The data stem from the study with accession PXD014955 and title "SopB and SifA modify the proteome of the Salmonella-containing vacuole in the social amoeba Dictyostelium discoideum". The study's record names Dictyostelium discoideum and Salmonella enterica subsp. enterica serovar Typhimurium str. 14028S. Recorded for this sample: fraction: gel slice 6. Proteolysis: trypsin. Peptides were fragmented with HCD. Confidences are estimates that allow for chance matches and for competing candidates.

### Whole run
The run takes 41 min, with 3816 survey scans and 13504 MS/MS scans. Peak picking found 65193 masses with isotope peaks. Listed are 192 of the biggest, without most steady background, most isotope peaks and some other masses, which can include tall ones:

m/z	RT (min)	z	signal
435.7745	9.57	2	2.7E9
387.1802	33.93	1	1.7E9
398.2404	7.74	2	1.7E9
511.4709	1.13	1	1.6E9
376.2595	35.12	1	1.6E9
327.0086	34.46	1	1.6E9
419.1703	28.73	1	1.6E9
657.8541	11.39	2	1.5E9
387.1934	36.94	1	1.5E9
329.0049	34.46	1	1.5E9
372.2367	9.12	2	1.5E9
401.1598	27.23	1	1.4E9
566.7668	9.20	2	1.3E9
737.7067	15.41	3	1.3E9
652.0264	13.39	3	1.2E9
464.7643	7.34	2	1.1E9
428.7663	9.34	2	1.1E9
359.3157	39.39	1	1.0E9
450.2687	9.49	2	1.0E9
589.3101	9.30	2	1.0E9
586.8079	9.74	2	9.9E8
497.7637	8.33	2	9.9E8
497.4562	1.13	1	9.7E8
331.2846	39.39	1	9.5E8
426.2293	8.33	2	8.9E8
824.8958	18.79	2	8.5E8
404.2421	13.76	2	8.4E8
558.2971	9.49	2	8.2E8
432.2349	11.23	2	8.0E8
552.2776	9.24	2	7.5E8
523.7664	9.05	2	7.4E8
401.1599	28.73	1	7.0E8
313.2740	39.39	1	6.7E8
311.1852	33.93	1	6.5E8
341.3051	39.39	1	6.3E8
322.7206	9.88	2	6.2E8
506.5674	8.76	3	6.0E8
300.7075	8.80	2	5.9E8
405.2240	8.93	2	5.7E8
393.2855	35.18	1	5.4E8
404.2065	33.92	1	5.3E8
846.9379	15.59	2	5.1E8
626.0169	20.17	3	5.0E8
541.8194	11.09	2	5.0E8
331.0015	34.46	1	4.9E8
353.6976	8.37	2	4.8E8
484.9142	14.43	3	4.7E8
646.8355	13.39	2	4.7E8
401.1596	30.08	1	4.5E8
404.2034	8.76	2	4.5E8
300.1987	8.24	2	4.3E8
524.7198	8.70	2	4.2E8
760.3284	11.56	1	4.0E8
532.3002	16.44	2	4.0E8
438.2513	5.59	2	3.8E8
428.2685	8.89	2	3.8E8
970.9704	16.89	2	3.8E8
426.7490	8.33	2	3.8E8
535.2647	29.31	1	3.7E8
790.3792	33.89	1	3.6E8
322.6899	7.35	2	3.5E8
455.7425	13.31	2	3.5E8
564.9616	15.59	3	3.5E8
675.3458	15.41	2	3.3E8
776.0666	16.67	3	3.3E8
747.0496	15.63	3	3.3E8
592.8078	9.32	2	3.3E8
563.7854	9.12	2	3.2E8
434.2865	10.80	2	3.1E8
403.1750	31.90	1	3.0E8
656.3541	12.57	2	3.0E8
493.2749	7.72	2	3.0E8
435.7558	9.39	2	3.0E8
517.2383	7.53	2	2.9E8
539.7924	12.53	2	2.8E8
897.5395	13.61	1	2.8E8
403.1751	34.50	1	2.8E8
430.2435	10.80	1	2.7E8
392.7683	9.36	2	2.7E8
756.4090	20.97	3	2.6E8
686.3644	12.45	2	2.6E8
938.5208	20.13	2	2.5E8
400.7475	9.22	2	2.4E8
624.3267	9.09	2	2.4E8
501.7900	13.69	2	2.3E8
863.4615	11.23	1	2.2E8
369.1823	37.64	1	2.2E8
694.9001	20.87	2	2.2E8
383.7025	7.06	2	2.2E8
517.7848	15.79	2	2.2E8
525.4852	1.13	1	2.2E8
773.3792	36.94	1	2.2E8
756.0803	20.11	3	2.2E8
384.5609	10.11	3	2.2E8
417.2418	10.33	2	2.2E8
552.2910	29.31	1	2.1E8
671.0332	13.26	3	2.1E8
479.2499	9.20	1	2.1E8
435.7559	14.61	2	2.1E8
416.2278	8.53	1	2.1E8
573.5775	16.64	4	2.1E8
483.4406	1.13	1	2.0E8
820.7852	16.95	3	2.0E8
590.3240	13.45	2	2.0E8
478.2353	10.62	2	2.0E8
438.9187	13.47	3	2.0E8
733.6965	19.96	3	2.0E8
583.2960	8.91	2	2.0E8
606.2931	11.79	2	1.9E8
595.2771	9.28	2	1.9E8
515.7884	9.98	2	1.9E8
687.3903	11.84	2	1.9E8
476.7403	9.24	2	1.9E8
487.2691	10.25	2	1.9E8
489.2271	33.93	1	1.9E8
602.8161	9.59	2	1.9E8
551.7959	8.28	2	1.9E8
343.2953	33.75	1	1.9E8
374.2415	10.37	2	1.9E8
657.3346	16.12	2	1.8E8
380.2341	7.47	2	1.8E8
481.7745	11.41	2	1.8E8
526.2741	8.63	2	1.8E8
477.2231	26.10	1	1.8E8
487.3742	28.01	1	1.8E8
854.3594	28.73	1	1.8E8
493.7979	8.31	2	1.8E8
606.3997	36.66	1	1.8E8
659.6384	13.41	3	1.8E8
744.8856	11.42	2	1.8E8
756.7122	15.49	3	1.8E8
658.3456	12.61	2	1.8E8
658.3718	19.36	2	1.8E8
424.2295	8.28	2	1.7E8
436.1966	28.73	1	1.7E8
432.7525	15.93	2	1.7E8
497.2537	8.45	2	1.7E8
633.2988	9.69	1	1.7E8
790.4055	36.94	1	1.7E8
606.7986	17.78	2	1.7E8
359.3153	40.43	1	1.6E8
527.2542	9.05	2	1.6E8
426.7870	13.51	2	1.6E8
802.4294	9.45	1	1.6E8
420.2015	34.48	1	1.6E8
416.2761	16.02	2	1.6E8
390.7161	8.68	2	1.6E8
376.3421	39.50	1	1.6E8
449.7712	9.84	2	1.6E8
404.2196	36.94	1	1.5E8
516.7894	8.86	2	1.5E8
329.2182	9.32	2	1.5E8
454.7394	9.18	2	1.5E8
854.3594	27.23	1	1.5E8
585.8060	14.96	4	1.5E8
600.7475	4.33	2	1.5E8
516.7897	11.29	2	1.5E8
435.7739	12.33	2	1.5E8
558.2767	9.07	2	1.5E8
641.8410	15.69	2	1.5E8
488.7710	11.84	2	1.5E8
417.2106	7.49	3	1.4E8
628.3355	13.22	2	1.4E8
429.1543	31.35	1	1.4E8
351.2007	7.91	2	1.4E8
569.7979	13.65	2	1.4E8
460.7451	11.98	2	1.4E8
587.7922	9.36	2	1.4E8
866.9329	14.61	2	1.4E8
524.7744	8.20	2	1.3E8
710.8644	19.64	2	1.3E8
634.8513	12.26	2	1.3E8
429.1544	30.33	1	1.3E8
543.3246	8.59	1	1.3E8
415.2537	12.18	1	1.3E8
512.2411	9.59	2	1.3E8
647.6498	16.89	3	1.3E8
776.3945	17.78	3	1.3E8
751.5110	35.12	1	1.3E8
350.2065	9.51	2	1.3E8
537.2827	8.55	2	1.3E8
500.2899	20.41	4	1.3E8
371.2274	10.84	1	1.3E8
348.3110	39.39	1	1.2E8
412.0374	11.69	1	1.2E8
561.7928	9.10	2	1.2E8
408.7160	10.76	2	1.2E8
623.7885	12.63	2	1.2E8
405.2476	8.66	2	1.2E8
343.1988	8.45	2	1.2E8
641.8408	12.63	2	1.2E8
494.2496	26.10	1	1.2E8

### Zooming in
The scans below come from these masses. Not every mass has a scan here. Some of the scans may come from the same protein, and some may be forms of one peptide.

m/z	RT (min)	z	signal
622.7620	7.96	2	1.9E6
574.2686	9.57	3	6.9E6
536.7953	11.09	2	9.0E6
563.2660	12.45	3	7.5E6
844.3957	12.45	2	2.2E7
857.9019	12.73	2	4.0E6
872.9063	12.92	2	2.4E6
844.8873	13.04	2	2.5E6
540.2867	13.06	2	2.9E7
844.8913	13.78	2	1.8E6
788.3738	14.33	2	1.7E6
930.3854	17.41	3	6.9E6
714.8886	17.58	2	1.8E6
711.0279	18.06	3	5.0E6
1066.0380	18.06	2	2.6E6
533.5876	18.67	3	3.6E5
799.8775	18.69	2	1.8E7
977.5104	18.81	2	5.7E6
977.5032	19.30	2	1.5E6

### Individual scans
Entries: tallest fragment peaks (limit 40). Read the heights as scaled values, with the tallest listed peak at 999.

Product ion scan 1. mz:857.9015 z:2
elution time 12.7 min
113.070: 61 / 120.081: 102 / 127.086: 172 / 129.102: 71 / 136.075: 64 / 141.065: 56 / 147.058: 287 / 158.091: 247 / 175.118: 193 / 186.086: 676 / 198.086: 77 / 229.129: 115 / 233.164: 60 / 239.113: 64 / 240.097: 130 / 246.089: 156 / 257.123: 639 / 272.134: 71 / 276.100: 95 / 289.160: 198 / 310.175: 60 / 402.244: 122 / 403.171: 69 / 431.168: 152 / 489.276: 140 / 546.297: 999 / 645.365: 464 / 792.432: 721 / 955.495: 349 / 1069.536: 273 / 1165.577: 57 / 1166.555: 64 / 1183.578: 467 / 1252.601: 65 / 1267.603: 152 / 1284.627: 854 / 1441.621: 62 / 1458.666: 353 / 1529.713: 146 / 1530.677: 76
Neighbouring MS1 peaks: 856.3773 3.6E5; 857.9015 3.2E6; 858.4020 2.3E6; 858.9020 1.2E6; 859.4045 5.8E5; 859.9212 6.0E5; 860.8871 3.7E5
Hits: not identified

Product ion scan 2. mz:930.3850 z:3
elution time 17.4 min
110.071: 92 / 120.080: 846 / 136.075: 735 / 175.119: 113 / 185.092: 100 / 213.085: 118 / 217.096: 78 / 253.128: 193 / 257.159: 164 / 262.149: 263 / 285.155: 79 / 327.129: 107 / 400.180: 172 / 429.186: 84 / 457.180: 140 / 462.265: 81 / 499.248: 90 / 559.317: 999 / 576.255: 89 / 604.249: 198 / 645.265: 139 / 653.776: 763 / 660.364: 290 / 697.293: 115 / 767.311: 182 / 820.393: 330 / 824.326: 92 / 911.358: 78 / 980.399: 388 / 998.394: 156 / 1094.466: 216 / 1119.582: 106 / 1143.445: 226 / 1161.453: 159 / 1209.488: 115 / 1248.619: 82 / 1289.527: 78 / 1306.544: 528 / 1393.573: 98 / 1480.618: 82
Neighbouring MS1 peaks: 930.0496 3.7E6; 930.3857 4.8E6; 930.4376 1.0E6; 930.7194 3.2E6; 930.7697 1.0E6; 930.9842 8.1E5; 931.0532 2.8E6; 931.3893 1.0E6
Hits:
  DFGHFYGSSYFSSPDNC[Carbamidomethyl]C[Carbamidomethyl]TPSLSR via the M+1 peak (0.99)
Protein: Beta-ureidopropionase (pyd3, Q964D8)
Explained peaks: 175.12 (y_1), 262.15 (y_2), 462.27 (y_4), 559.32 (y_5), 660.36 (y_6), 820.39 (y_7), 1094.47 (y_9), 1209.49 (y_10), 1306.54 (y_11), 653.78 (y_11^2), 1393.57 (y_12), 697.29 (y_12^2), 1480.62 (y_13), 457.18 (b_4), 604.25 (b_5), 767.31 (b_6), 824.33 (b_7), 911.36 (b_8), 998.39 (b_9), 1161.45 (b_10), 1289.53 (y_11-NH3), 645.27 (y_11-NH3^2), 1143.45 (b_10-H2O), 429.19 (a_4), 576.26 (a_5), 185.09 (internal-SP), 213.09 (internal-PD), 327.13 (internal-PDN), 110.07 (imm(H)), 120.08 (imm(F)), 136.08 (imm(Y))

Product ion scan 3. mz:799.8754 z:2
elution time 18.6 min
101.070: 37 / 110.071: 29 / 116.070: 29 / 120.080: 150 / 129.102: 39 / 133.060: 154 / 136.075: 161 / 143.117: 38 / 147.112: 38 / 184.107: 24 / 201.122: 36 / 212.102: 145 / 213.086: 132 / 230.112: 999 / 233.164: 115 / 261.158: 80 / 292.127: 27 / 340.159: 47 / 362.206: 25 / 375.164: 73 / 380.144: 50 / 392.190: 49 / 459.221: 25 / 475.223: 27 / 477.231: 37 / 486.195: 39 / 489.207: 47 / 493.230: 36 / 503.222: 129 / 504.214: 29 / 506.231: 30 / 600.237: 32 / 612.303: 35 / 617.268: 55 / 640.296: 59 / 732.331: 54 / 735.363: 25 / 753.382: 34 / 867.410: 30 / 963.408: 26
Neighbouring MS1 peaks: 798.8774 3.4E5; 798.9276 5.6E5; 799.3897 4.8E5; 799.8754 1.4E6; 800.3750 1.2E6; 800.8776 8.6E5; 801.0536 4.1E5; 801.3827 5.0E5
Hits:
  FLTDYINPNYQPN (0.99)
Protein: Beta-ureidopropionase (pyd3, Q964D8)
Explained peaks: 133.06 (y_1), 230.11 (y_2), 732.33 (y_6), 261.16 (b_2), 362.21 (b_3), 477.23 (b_4), 640.30 (b_5), 753.38 (b_6), 212.10 (y_2-H2O), 213.09 (y_2-NH3), 340.16 (y_3-H2O), 503.22 (y_4-H2O), 459.22 (b_4-H2O), 735.36 (b_6-H2O), 233.16 (a_2), 612.30 (a_5), 292.13 (internal-YQ), 375.16 (internal-PNY), 380.14 (internal-TDY), 489.21 (internal-NPNY), 493.23 (internal-LTDY), 101.07 (imm(Q)), 120.08 (imm(F)), 136.08 (imm(Y))

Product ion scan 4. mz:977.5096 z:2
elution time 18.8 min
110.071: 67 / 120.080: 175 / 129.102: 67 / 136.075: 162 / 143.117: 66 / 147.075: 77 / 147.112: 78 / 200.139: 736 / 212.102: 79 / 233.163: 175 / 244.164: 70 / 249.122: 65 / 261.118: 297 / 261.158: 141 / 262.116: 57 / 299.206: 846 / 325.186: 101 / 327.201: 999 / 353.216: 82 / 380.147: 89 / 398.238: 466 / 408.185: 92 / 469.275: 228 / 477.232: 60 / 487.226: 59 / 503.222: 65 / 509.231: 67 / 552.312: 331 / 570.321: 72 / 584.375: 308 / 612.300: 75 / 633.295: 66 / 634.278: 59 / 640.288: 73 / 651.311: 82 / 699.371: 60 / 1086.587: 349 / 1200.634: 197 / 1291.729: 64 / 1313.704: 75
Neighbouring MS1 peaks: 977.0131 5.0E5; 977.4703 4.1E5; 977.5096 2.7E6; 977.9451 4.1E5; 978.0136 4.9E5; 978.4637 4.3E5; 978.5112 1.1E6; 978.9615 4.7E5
Hits:
  FLTDYINPNYQPNIIK via the M+1 peak (0.90)
Protein: Beta-ureidopropionase (pyd3, Q964D8)
Explained peaks: 147.11 (y_1), 584.38 (y_5), 1086.59 (y_9), 1200.63 (y_10), 1313.70 (y_11), 261.16 (b_2), 477.23 (b_4), 640.29 (b_5), 129.10 (y_1-H2O), 233.16 (a_2), 612.30 (a_5), 325.19 (internal-INP), 503.22 (internal-PNYQ), 120.08 (imm(F)), 136.08 (imm(Y))

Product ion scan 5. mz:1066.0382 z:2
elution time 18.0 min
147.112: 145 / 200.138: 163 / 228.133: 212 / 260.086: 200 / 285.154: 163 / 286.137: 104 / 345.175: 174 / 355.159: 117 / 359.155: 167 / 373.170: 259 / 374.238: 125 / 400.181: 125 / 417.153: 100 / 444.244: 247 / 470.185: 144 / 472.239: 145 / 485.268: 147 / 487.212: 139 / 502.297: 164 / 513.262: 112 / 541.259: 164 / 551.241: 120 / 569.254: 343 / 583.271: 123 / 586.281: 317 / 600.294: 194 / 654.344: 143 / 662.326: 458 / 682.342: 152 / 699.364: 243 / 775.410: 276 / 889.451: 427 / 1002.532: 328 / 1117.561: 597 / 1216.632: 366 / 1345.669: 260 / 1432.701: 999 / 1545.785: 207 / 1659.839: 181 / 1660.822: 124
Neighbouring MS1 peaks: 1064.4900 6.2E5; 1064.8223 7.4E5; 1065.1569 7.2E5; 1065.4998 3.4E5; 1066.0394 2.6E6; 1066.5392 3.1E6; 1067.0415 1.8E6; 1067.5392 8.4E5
Hits:
  VSDGLNISEVDLNLC[Carbamidomethyl]QQVK (0.99)
Protein: Beta-ureidopropionase (pyd3, Q964D8)
Explained peaks: 147.11 (y_1), 374.24 (y_3), 502.30 (y_4), 662.33 (y_5), 775.41 (y_6), 889.45 (y_7), 1002.53 (y_8), 1117.56 (y_9), 1216.63 (y_10), 1345.67 (y_11), 1432.70 (y_12), 1545.79 (y_13), 1659.84 (y_14), 359.16 (b_4), 472.24 (b_5), 586.28 (b_6), 699.36 (b_7), 485.27 (y_4-NH3), 569.25 (b_6-NH3), 682.34 (b_7-NH3), 444.24 (a_5), 200.14 (internal-LN-CO), 228.13 (internal-LN), 260.09 (internal-SDG), 285.15 (internal-GLN), 286.14 (internal-DGL), 373.17 (internal-SDGL), 400.18 (internal-DGLN), 417.15 (internal-C[Carbamidomethyl]QQ)

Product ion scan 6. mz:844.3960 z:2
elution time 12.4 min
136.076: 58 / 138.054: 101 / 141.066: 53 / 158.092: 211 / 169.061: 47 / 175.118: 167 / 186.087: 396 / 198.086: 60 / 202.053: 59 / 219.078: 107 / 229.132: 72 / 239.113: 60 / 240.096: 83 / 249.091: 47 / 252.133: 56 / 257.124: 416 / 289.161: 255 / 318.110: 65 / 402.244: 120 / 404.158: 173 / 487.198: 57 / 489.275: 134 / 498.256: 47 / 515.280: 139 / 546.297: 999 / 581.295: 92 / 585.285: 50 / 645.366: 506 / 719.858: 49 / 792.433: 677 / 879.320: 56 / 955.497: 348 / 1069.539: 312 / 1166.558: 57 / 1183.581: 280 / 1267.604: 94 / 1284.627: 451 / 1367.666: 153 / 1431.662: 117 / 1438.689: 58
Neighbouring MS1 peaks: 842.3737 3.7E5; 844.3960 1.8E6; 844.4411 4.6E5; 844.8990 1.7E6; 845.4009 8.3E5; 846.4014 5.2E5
Hits:
  NAAM[Oxidation]TNNYFVGSINR (0.99)
Protein: Beta-ureidopropionase (pyd3, Q964D8)
Explained peaks: 175.12 (y_1), 289.16 (y_2), 402.24 (y_3), 489.28 (y_4), 546.30 (y_5), 645.37 (y_6), 792.43 (y_7), 955.50 (y_8), 1069.54 (y_9), 1183.58 (y_10), 1284.63 (y_11), 1431.66 (y_12), 186.09 (b_2), 257.12 (b_3), 404.16 (b_4), 1166.56 (y_10-NH3), 1267.60 (y_11-NH3), 1367.67 (y_12-CH4SO), 169.06 (b_2-NH3), 239.11 (b_3-H2O), 240.10 (b_3-NH3), 487.20 (b_5-H2O), 879.32 (b_8-NH3), 158.09 (a_2), 219.08 (internal-AM[Oxidation]), 249.09 (internal-M[Oxidation]T), 136.08 (imm(Y))

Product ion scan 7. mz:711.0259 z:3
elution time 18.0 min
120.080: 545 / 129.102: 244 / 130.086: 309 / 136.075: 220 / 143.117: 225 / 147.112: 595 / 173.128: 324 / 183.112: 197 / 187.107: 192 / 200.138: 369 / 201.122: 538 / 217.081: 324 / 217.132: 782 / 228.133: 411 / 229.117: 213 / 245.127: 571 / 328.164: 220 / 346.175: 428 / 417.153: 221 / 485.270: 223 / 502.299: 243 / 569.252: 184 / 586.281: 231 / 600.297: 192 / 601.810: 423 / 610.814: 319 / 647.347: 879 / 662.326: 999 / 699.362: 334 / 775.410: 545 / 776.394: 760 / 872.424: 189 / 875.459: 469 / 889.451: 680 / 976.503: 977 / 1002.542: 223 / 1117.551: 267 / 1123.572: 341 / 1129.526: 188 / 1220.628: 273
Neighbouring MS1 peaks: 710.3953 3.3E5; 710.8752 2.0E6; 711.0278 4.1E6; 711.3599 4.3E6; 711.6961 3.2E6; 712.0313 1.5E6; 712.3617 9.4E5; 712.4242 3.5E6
Same neutral mass as scan 5, at another charge and at about the same time. Recurring here: scan 5's b_7, y_1, y_4, y_5, y_6, y_7, y_8 and y_9.
Hits:
  VSDGLNISEVDLNLC[Carbamidomethyl]QQVK (0.99)
Protein: Beta-ureidopropionase (pyd3, Q964D8)
Explained peaks: 147.11 (y_1), 502.30 (y_4), 662.33 (y_5), 775.41 (y_6), 889.45 (y_7), 1002.54 (y_8), 1117.55 (y_9), 187.11 (b_2), 586.28 (b_6), 699.36 (b_7), 1129.53 (b_11), 129.10 (y_1-H2O), 130.09 (y_1-NH3), 485.27 (y_4-NH3), 872.42 (y_7-NH3), 569.25 (b_6-NH3), 417.15 (internal-C[Carbamidomethyl]QQ)

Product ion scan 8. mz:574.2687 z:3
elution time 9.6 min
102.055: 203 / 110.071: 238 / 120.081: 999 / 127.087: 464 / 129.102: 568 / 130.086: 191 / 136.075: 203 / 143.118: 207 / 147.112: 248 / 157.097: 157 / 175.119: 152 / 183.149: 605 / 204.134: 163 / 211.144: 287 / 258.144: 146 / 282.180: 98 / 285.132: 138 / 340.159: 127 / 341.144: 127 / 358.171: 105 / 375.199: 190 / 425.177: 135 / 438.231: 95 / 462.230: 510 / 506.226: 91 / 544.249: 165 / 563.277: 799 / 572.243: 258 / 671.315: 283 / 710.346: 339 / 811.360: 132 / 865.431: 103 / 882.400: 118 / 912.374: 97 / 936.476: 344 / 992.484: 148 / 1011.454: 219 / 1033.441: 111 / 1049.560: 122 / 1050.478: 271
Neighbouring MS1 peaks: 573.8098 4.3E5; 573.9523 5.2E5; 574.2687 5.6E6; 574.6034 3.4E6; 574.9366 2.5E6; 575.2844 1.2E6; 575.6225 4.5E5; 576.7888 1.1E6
Hits:
  VGTEHFPNEFTSGNGK (0.99)
Protein: Beta-ureidopropionase (pyd3, Q964D8)
Explained peaks: 147.11 (y_1), 204.13 (y_2), 375.20 (y_4), 462.23 (y_5), 563.28 (y_6), 710.35 (y_7), 1050.48 (y_10), 811.36 (y_15^2), 157.10 (b_2), 258.14 (b_3), 671.32 (b_6), 882.40 (b_8), 1011.45 (b_9), 506.23 (b_9^2), 130.09 (y_1-NH3), 358.17 (y_4-NH3), 1033.44 (y_10-NH3), 129.10 (a_2), 285.13 (internal-HF), 341.14 (internal-PNE), 425.18 (internal-GTEH), 102.06 (imm(E)), 110.07 (imm(H)), 120.08 (imm(F))

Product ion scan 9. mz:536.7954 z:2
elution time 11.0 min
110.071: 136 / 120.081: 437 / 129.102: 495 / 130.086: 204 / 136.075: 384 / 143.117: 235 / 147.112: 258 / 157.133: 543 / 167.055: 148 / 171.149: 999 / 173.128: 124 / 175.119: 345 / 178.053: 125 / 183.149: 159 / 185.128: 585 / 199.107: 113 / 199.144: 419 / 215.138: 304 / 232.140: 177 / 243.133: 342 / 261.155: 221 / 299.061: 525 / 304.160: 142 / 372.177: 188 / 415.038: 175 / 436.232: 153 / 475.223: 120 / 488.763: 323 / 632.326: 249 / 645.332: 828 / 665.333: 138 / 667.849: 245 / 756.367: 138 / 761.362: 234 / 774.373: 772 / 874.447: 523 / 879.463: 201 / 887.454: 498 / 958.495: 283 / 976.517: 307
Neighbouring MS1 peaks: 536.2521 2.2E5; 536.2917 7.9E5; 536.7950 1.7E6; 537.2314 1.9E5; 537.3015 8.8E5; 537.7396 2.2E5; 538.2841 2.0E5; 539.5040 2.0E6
Hits:
  VVLEELENK (0.90)
Protein: LIM-type zinc finger-containing protein (DDB_G0290575, Q54FV6)
Explained peaks: 147.11 (y_1), 261.16 (y_2), 632.33 (y_5), 761.36 (y_6), 874.45 (y_7), 199.14 (b_2), 129.10 (y_1-H2O), 130.09 (y_1-NH3), 372.18 (y_6-H2O^2), 171.15 (a_2)
Another precursor seems to contribute: IAIEGLNEGR (2+), giving 175.12 (y_1), 185.13 (b_2), 232.14 (y_2), 475.22 (y_4), 645.33 (y_6), 774.37 (y_7), 887.45 (y_8), 958.50 (y_9)

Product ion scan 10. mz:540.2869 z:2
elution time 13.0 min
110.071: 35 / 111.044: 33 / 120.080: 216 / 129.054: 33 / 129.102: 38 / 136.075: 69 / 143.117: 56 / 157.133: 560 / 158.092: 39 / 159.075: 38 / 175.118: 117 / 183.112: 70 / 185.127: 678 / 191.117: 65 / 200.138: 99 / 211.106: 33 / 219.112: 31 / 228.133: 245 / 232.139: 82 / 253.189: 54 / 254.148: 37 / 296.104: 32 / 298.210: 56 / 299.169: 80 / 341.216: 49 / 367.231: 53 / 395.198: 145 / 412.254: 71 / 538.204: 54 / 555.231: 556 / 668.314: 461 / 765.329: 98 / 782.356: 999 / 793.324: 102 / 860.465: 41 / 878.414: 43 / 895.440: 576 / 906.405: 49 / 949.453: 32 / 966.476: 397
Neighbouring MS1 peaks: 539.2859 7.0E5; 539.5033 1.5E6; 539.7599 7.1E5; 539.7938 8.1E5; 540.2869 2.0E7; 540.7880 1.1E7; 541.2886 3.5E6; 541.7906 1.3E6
Hits:
  IAINIC[Carbamidomethyl]YGR (0.99)
Protein: Beta-ureidopropionase (pyd3, Q964D8)
Explained peaks: 175.12 (y_1), 232.14 (y_2), 395.20 (y_3), 555.23 (y_4), 668.31 (y_5), 782.36 (y_6), 895.44 (y_7), 966.48 (y_8), 185.13 (b_2), 298.21 (b_3), 412.25 (b_4), 158.09 (y_1-NH3), 538.20 (y_4-NH3), 765.33 (y_6-NH3), 878.41 (y_7-NH3), 949.45 (y_8-NH3), 157.13 (a_2), 200.14 (internal-IN-CO), 228.13 (internal-IN), 299.17 (internal-AIN), 341.22 (internal-INI), 136.08 (imm(Y))

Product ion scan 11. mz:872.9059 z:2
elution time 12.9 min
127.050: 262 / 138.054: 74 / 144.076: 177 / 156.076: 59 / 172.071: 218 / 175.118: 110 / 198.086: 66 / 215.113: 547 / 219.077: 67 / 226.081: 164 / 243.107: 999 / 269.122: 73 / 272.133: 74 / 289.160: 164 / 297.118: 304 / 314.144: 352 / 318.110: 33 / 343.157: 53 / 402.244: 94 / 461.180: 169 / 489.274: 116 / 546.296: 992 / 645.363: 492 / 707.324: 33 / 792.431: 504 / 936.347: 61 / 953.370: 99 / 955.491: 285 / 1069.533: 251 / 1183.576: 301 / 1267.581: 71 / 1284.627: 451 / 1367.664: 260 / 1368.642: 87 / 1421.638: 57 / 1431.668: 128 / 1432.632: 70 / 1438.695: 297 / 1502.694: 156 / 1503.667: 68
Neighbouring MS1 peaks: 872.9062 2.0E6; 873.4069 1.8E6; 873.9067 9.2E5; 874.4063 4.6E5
Relative to scan 6, this peptide measures about 57.02 Da heavier. Recurring here: scan 6's y_5, y_6, y_7, y_8, y_9, y_10, y_11 and y_12. Shifted by that mass: scan 6's b_2 to 243.11, b_3 to 314.14, b_4 to 461.18.
Hits:
  [Carbamidomethyl]-NAAM[Oxidation]TNNYFVGSINR (0.85)
  another sequence or form (0.15)
Protein: Beta-ureidopropionase (pyd3, Q964D8)
Explained peaks: 175.12 (y_1), 289.16 (y_2), 402.24 (y_3), 489.27 (y_4), 546.30 (y_5), 645.36 (y_6), 792.43 (y_7), 955.49 (y_8), 1069.53 (y_9), 1183.58 (y_10), 1284.63 (y_11), 1431.67 (y_12), 1502.69 (y_13), 172.07 (b_1), 243.11 (b_2), 314.14 (b_3), 461.18 (b_4), 953.37 (b_8), 272.13 (y_2-NH3), 1367.66 (y_12-CH4SO), 707.32 (y_12-H2O^2), 1438.70 (y_13-CH4SO), 226.08 (b_2-NH3), 297.12 (b_3-NH3), 936.35 (b_8-NH3), 144.08 (a_1), 215.11 (a_2), 219.08 (internal-AM[Oxidation])

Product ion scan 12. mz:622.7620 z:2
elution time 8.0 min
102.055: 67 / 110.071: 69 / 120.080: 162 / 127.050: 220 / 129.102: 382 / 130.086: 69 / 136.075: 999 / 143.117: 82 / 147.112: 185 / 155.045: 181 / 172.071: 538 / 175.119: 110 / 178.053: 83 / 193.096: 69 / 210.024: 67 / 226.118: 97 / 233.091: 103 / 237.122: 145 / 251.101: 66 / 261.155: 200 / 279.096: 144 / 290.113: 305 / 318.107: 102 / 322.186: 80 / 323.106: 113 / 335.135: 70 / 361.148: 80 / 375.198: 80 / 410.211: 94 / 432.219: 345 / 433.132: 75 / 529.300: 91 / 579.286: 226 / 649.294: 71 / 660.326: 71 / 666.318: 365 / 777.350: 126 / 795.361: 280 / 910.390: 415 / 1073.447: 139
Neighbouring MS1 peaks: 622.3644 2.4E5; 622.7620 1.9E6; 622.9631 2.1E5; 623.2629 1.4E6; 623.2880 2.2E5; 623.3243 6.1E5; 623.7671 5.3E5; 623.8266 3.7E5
Hits:
  GNYDESFGNNK (0.99)
Protein: LIM-type zinc finger-containing protein (DDB_G0290575, Q54FV6)
Explained peaks: 147.11 (y_1), 261.16 (y_2), 375.20 (y_3), 432.22 (y_4), 579.29 (y_5), 666.32 (y_6), 795.36 (y_7), 910.39 (y_8), 1073.45 (y_9), 172.07 (b_2), 335.14 (b_3), 129.10 (y_1-H2O), 130.09 (y_1-NH3), 649.29 (y_6-NH3), 777.35 (y_7-H2O), 155.05 (b_2-NH3), 318.11 (b_3-NH3), 433.13 (b_4-NH3), 251.10 (internal-YD-CO), 279.10 (internal-YD), 102.06 (imm(E)), 120.08 (imm(F)), 136.08 (imm(Y))

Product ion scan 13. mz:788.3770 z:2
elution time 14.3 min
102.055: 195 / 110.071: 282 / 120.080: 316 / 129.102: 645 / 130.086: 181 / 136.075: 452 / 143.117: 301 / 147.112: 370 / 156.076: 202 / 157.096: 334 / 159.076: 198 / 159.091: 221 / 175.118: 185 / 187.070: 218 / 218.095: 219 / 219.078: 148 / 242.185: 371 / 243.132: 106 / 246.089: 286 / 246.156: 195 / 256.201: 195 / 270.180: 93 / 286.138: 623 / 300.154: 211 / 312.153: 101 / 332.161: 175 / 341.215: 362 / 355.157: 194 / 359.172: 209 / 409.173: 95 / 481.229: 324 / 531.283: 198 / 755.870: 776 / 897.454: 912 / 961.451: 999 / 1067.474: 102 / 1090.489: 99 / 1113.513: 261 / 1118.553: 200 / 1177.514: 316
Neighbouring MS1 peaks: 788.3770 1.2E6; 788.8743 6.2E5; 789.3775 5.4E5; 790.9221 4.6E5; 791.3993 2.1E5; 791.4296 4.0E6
Hits:
  VGELSEPM[Oxidation]WGVEAR (0.98)
Protein: Beta-ureidopropionase (pyd3, Q964D8)
Explained peaks: 175.12 (y_1), 246.16 (y_2), 531.28 (y_5), 961.45 (y_8), 481.23 (y_8^2), 1090.49 (y_9), 1177.51 (y_10), 157.10 (b_2), 286.14 (b_3), 897.45 (y_8-CH4SO), 129.10 (a_2), 300.15 (internal-GEL), 102.06 (imm(E)), 159.09 (imm(W))

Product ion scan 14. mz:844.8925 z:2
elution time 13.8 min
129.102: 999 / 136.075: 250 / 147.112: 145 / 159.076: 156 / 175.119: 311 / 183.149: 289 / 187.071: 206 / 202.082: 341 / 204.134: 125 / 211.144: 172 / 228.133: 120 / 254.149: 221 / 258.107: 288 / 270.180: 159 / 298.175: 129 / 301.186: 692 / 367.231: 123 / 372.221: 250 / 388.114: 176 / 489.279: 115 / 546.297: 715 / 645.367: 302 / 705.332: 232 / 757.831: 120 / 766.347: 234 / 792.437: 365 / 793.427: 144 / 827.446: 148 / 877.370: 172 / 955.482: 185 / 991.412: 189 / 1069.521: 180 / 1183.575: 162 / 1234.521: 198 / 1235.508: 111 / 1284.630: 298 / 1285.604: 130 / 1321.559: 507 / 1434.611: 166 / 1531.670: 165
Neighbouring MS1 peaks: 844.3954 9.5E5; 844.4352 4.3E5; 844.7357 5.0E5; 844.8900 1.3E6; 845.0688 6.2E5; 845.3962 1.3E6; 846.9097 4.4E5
Relative to scan 6, the neutral mass is about 0.99 Da heavier. The peaks in common include that scan's y_1, y_4, y_5, y_6, y_7, y_8, y_10 and y_11.
Hits:
  N[Deamidated]AAM[Oxidation]TNNYFVGSINR (0.85)
  another sequence or form (0.15)
Protein: Beta-ureidopropionase (pyd3, Q964D8)
Explained peaks: 175.12 (y_1), 489.28 (y_4), 546.30 (y_5), 645.37 (y_6), 792.44 (y_7), 955.48 (y_8), 1183.58 (y_10), 1284.63 (y_11), 187.07 (b_2), 258.11 (b_3), 388.11 (b_4-NH3), 159.08 (a_2), 136.08 (imm(Y))

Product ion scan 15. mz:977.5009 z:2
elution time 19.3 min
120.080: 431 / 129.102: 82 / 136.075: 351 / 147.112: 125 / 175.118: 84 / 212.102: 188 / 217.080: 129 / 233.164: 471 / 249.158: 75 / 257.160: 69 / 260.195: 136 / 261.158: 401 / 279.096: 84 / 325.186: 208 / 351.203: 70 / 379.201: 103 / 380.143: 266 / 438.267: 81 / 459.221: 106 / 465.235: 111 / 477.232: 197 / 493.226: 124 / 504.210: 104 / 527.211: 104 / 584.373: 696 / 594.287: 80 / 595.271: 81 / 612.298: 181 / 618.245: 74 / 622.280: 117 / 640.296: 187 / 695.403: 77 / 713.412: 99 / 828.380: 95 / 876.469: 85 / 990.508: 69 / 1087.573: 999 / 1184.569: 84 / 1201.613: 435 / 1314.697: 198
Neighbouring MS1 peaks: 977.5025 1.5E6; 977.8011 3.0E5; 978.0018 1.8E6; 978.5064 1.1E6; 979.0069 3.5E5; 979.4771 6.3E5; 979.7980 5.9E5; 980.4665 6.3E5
Compared with scan 3, this peptide measures about 355.25 Da heavier. Shared peaks include that scan's b_2, b_4 and b_5. Moved by the same mass: that scan's y_6 to 1087.57 (y_9 here).
Hits:
  FLTDYINPNYQ[Deamidated]PNIIK (0.98)
Protein: Beta-ureidopropionase (pyd3, Q964D8)
Explained peaks: 147.11 (y_1), 260.20 (y_2), 584.37 (y_5), 713.41 (y_6), 876.47 (y_7), 1087.57 (y_9), 1201.61 (y_10), 1314.70 (y_11), 261.16 (b_2), 477.23 (b_4), 640.30 (b_5), 129.10 (y_1-H2O), 459.22 (b_4-H2O), 622.28 (b_5-H2O), 233.16 (a_2), 612.30 (a_5), 212.10 (internal-NP), 217.08 (internal-TD), 279.10 (internal-DY), 325.19 (internal-INP), 380.14 (internal-TDY), 438.27 (internal-PNII), 493.23 (internal-LTDY), 120.08 (imm(F)), 136.08 (imm(Y))

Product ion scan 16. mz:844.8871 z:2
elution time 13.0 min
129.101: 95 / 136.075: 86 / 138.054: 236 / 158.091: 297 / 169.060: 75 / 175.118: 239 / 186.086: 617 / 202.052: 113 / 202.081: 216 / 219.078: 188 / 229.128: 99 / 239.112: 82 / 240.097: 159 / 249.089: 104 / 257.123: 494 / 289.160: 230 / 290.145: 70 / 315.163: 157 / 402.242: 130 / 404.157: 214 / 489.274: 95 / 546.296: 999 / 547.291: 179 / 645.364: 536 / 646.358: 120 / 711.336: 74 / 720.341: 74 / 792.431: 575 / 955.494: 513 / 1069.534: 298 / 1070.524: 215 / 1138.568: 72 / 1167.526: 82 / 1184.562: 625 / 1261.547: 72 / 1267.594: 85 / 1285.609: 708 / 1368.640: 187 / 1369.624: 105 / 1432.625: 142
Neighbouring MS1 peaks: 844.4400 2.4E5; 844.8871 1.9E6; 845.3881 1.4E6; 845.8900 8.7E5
The same precursor as scan 14. A modification may sit on another residue here, which would move the fragments between the two sites. The peaks in common include that scan's y_1, y_4, y_5, y_6, y_7 and y_8.
Hits:
  NAAM[Oxidation]TN[Deamidated]NYFVGSINR (0.50)
  NAAM[Oxidation]TNN[Deamidated]YFVGSINR (0.45)
The peaks do not settle the modification site.
Protein: Beta-ureidopropionase (pyd3, Q964D8)
Explained peaks (first sequence): 175.12 (y_1), 289.16 (y_2), 402.24 (y_3), 489.27 (y_4), 546.30 (y_5), 645.36 (y_6), 792.43 (y_7), 955.49 (y_8), 1069.53 (y_9), 1184.56 (y_10), 1285.61 (y_11), 186.09 (b_2), 257.12 (b_3), 404.16 (b_4), 1167.53 (y_10-NH3), 1267.59 (y_11-H2O), 1368.64 (y_12-CH4SO), 169.06 (b_2-NH3), 239.11 (b_3-H2O), 240.10 (b_3-NH3), 158.09 (a_2), 229.13 (a_3), 219.08 (internal-AM[Oxidation]), 249.09 (internal-M[Oxidation]T), 315.16 (internal-SIN), 136.08 (imm(Y))

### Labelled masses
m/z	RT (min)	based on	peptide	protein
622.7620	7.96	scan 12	GNYDESFGNNK	LIM-type zinc finger-containing protein (Q54FV6)
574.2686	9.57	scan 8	VGTEHFPNEFTSGNGK	pyd3
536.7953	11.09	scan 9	VVLEELENK	LIM-type zinc finger-containing protein (Q54FV6)
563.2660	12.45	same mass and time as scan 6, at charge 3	NAAM[Oxidation]TNNYFVGSINR	pyd3
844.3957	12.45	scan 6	NAAM[Oxidation]TNNYFVGSINR	pyd3
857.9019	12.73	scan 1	unknown	-
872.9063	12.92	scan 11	[Carbamidomethyl]-NAAM[Oxidation]TNNYFVGSINR	pyd3
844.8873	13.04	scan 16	NAAM[Oxidation]TN[Deamidated]NYFVGSINR (site uncertain)	pyd3
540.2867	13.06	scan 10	IAINIC[Carbamidomethyl]YGR	pyd3
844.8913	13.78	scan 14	N[Deamidated]AAM[Oxidation]TNNYFVGSINR	pyd3
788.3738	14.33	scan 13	VGELSEPM[Oxidation]WGVEAR	pyd3
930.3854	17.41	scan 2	DFGHFYGSSYFSSPDNC[Carbamidomethyl]C[Carbamidomethyl]TPSLSR via the M+1 peak	pyd3
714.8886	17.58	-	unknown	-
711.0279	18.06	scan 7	VSDGLNISEVDLNLC[Carbamidomethyl]QQVK	pyd3
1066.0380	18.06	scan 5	VSDGLNISEVDLNLC[Carbamidomethyl]QQVK	pyd3
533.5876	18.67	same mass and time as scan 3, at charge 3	FLTDYINPNYQPN	pyd3
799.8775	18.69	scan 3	FLTDYINPNYQPN	pyd3
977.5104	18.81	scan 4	FLTDYINPNYQPNIIK via the M+1 peak	pyd3
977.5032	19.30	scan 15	FLTDYINPNYQ[Deamidated]PNIIK	pyd3

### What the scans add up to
- Scans 2, 3, 4, 5, 6, 7, 8, 10, 11, 13, 14, 15 and 16: 8 peptides of Beta-ureidopropionase (pyd3, Q964D8). These scans cover residues 231-239, 263-307, 312-354 and 371-386 of its 391 residues.
- Scans 9 and 12: 2 peptides of LIM-type zinc finger-containing protein (DDB_G0290575, Q54FV6). These scans cover residues 195-205 and 267-275 of its 472 residues.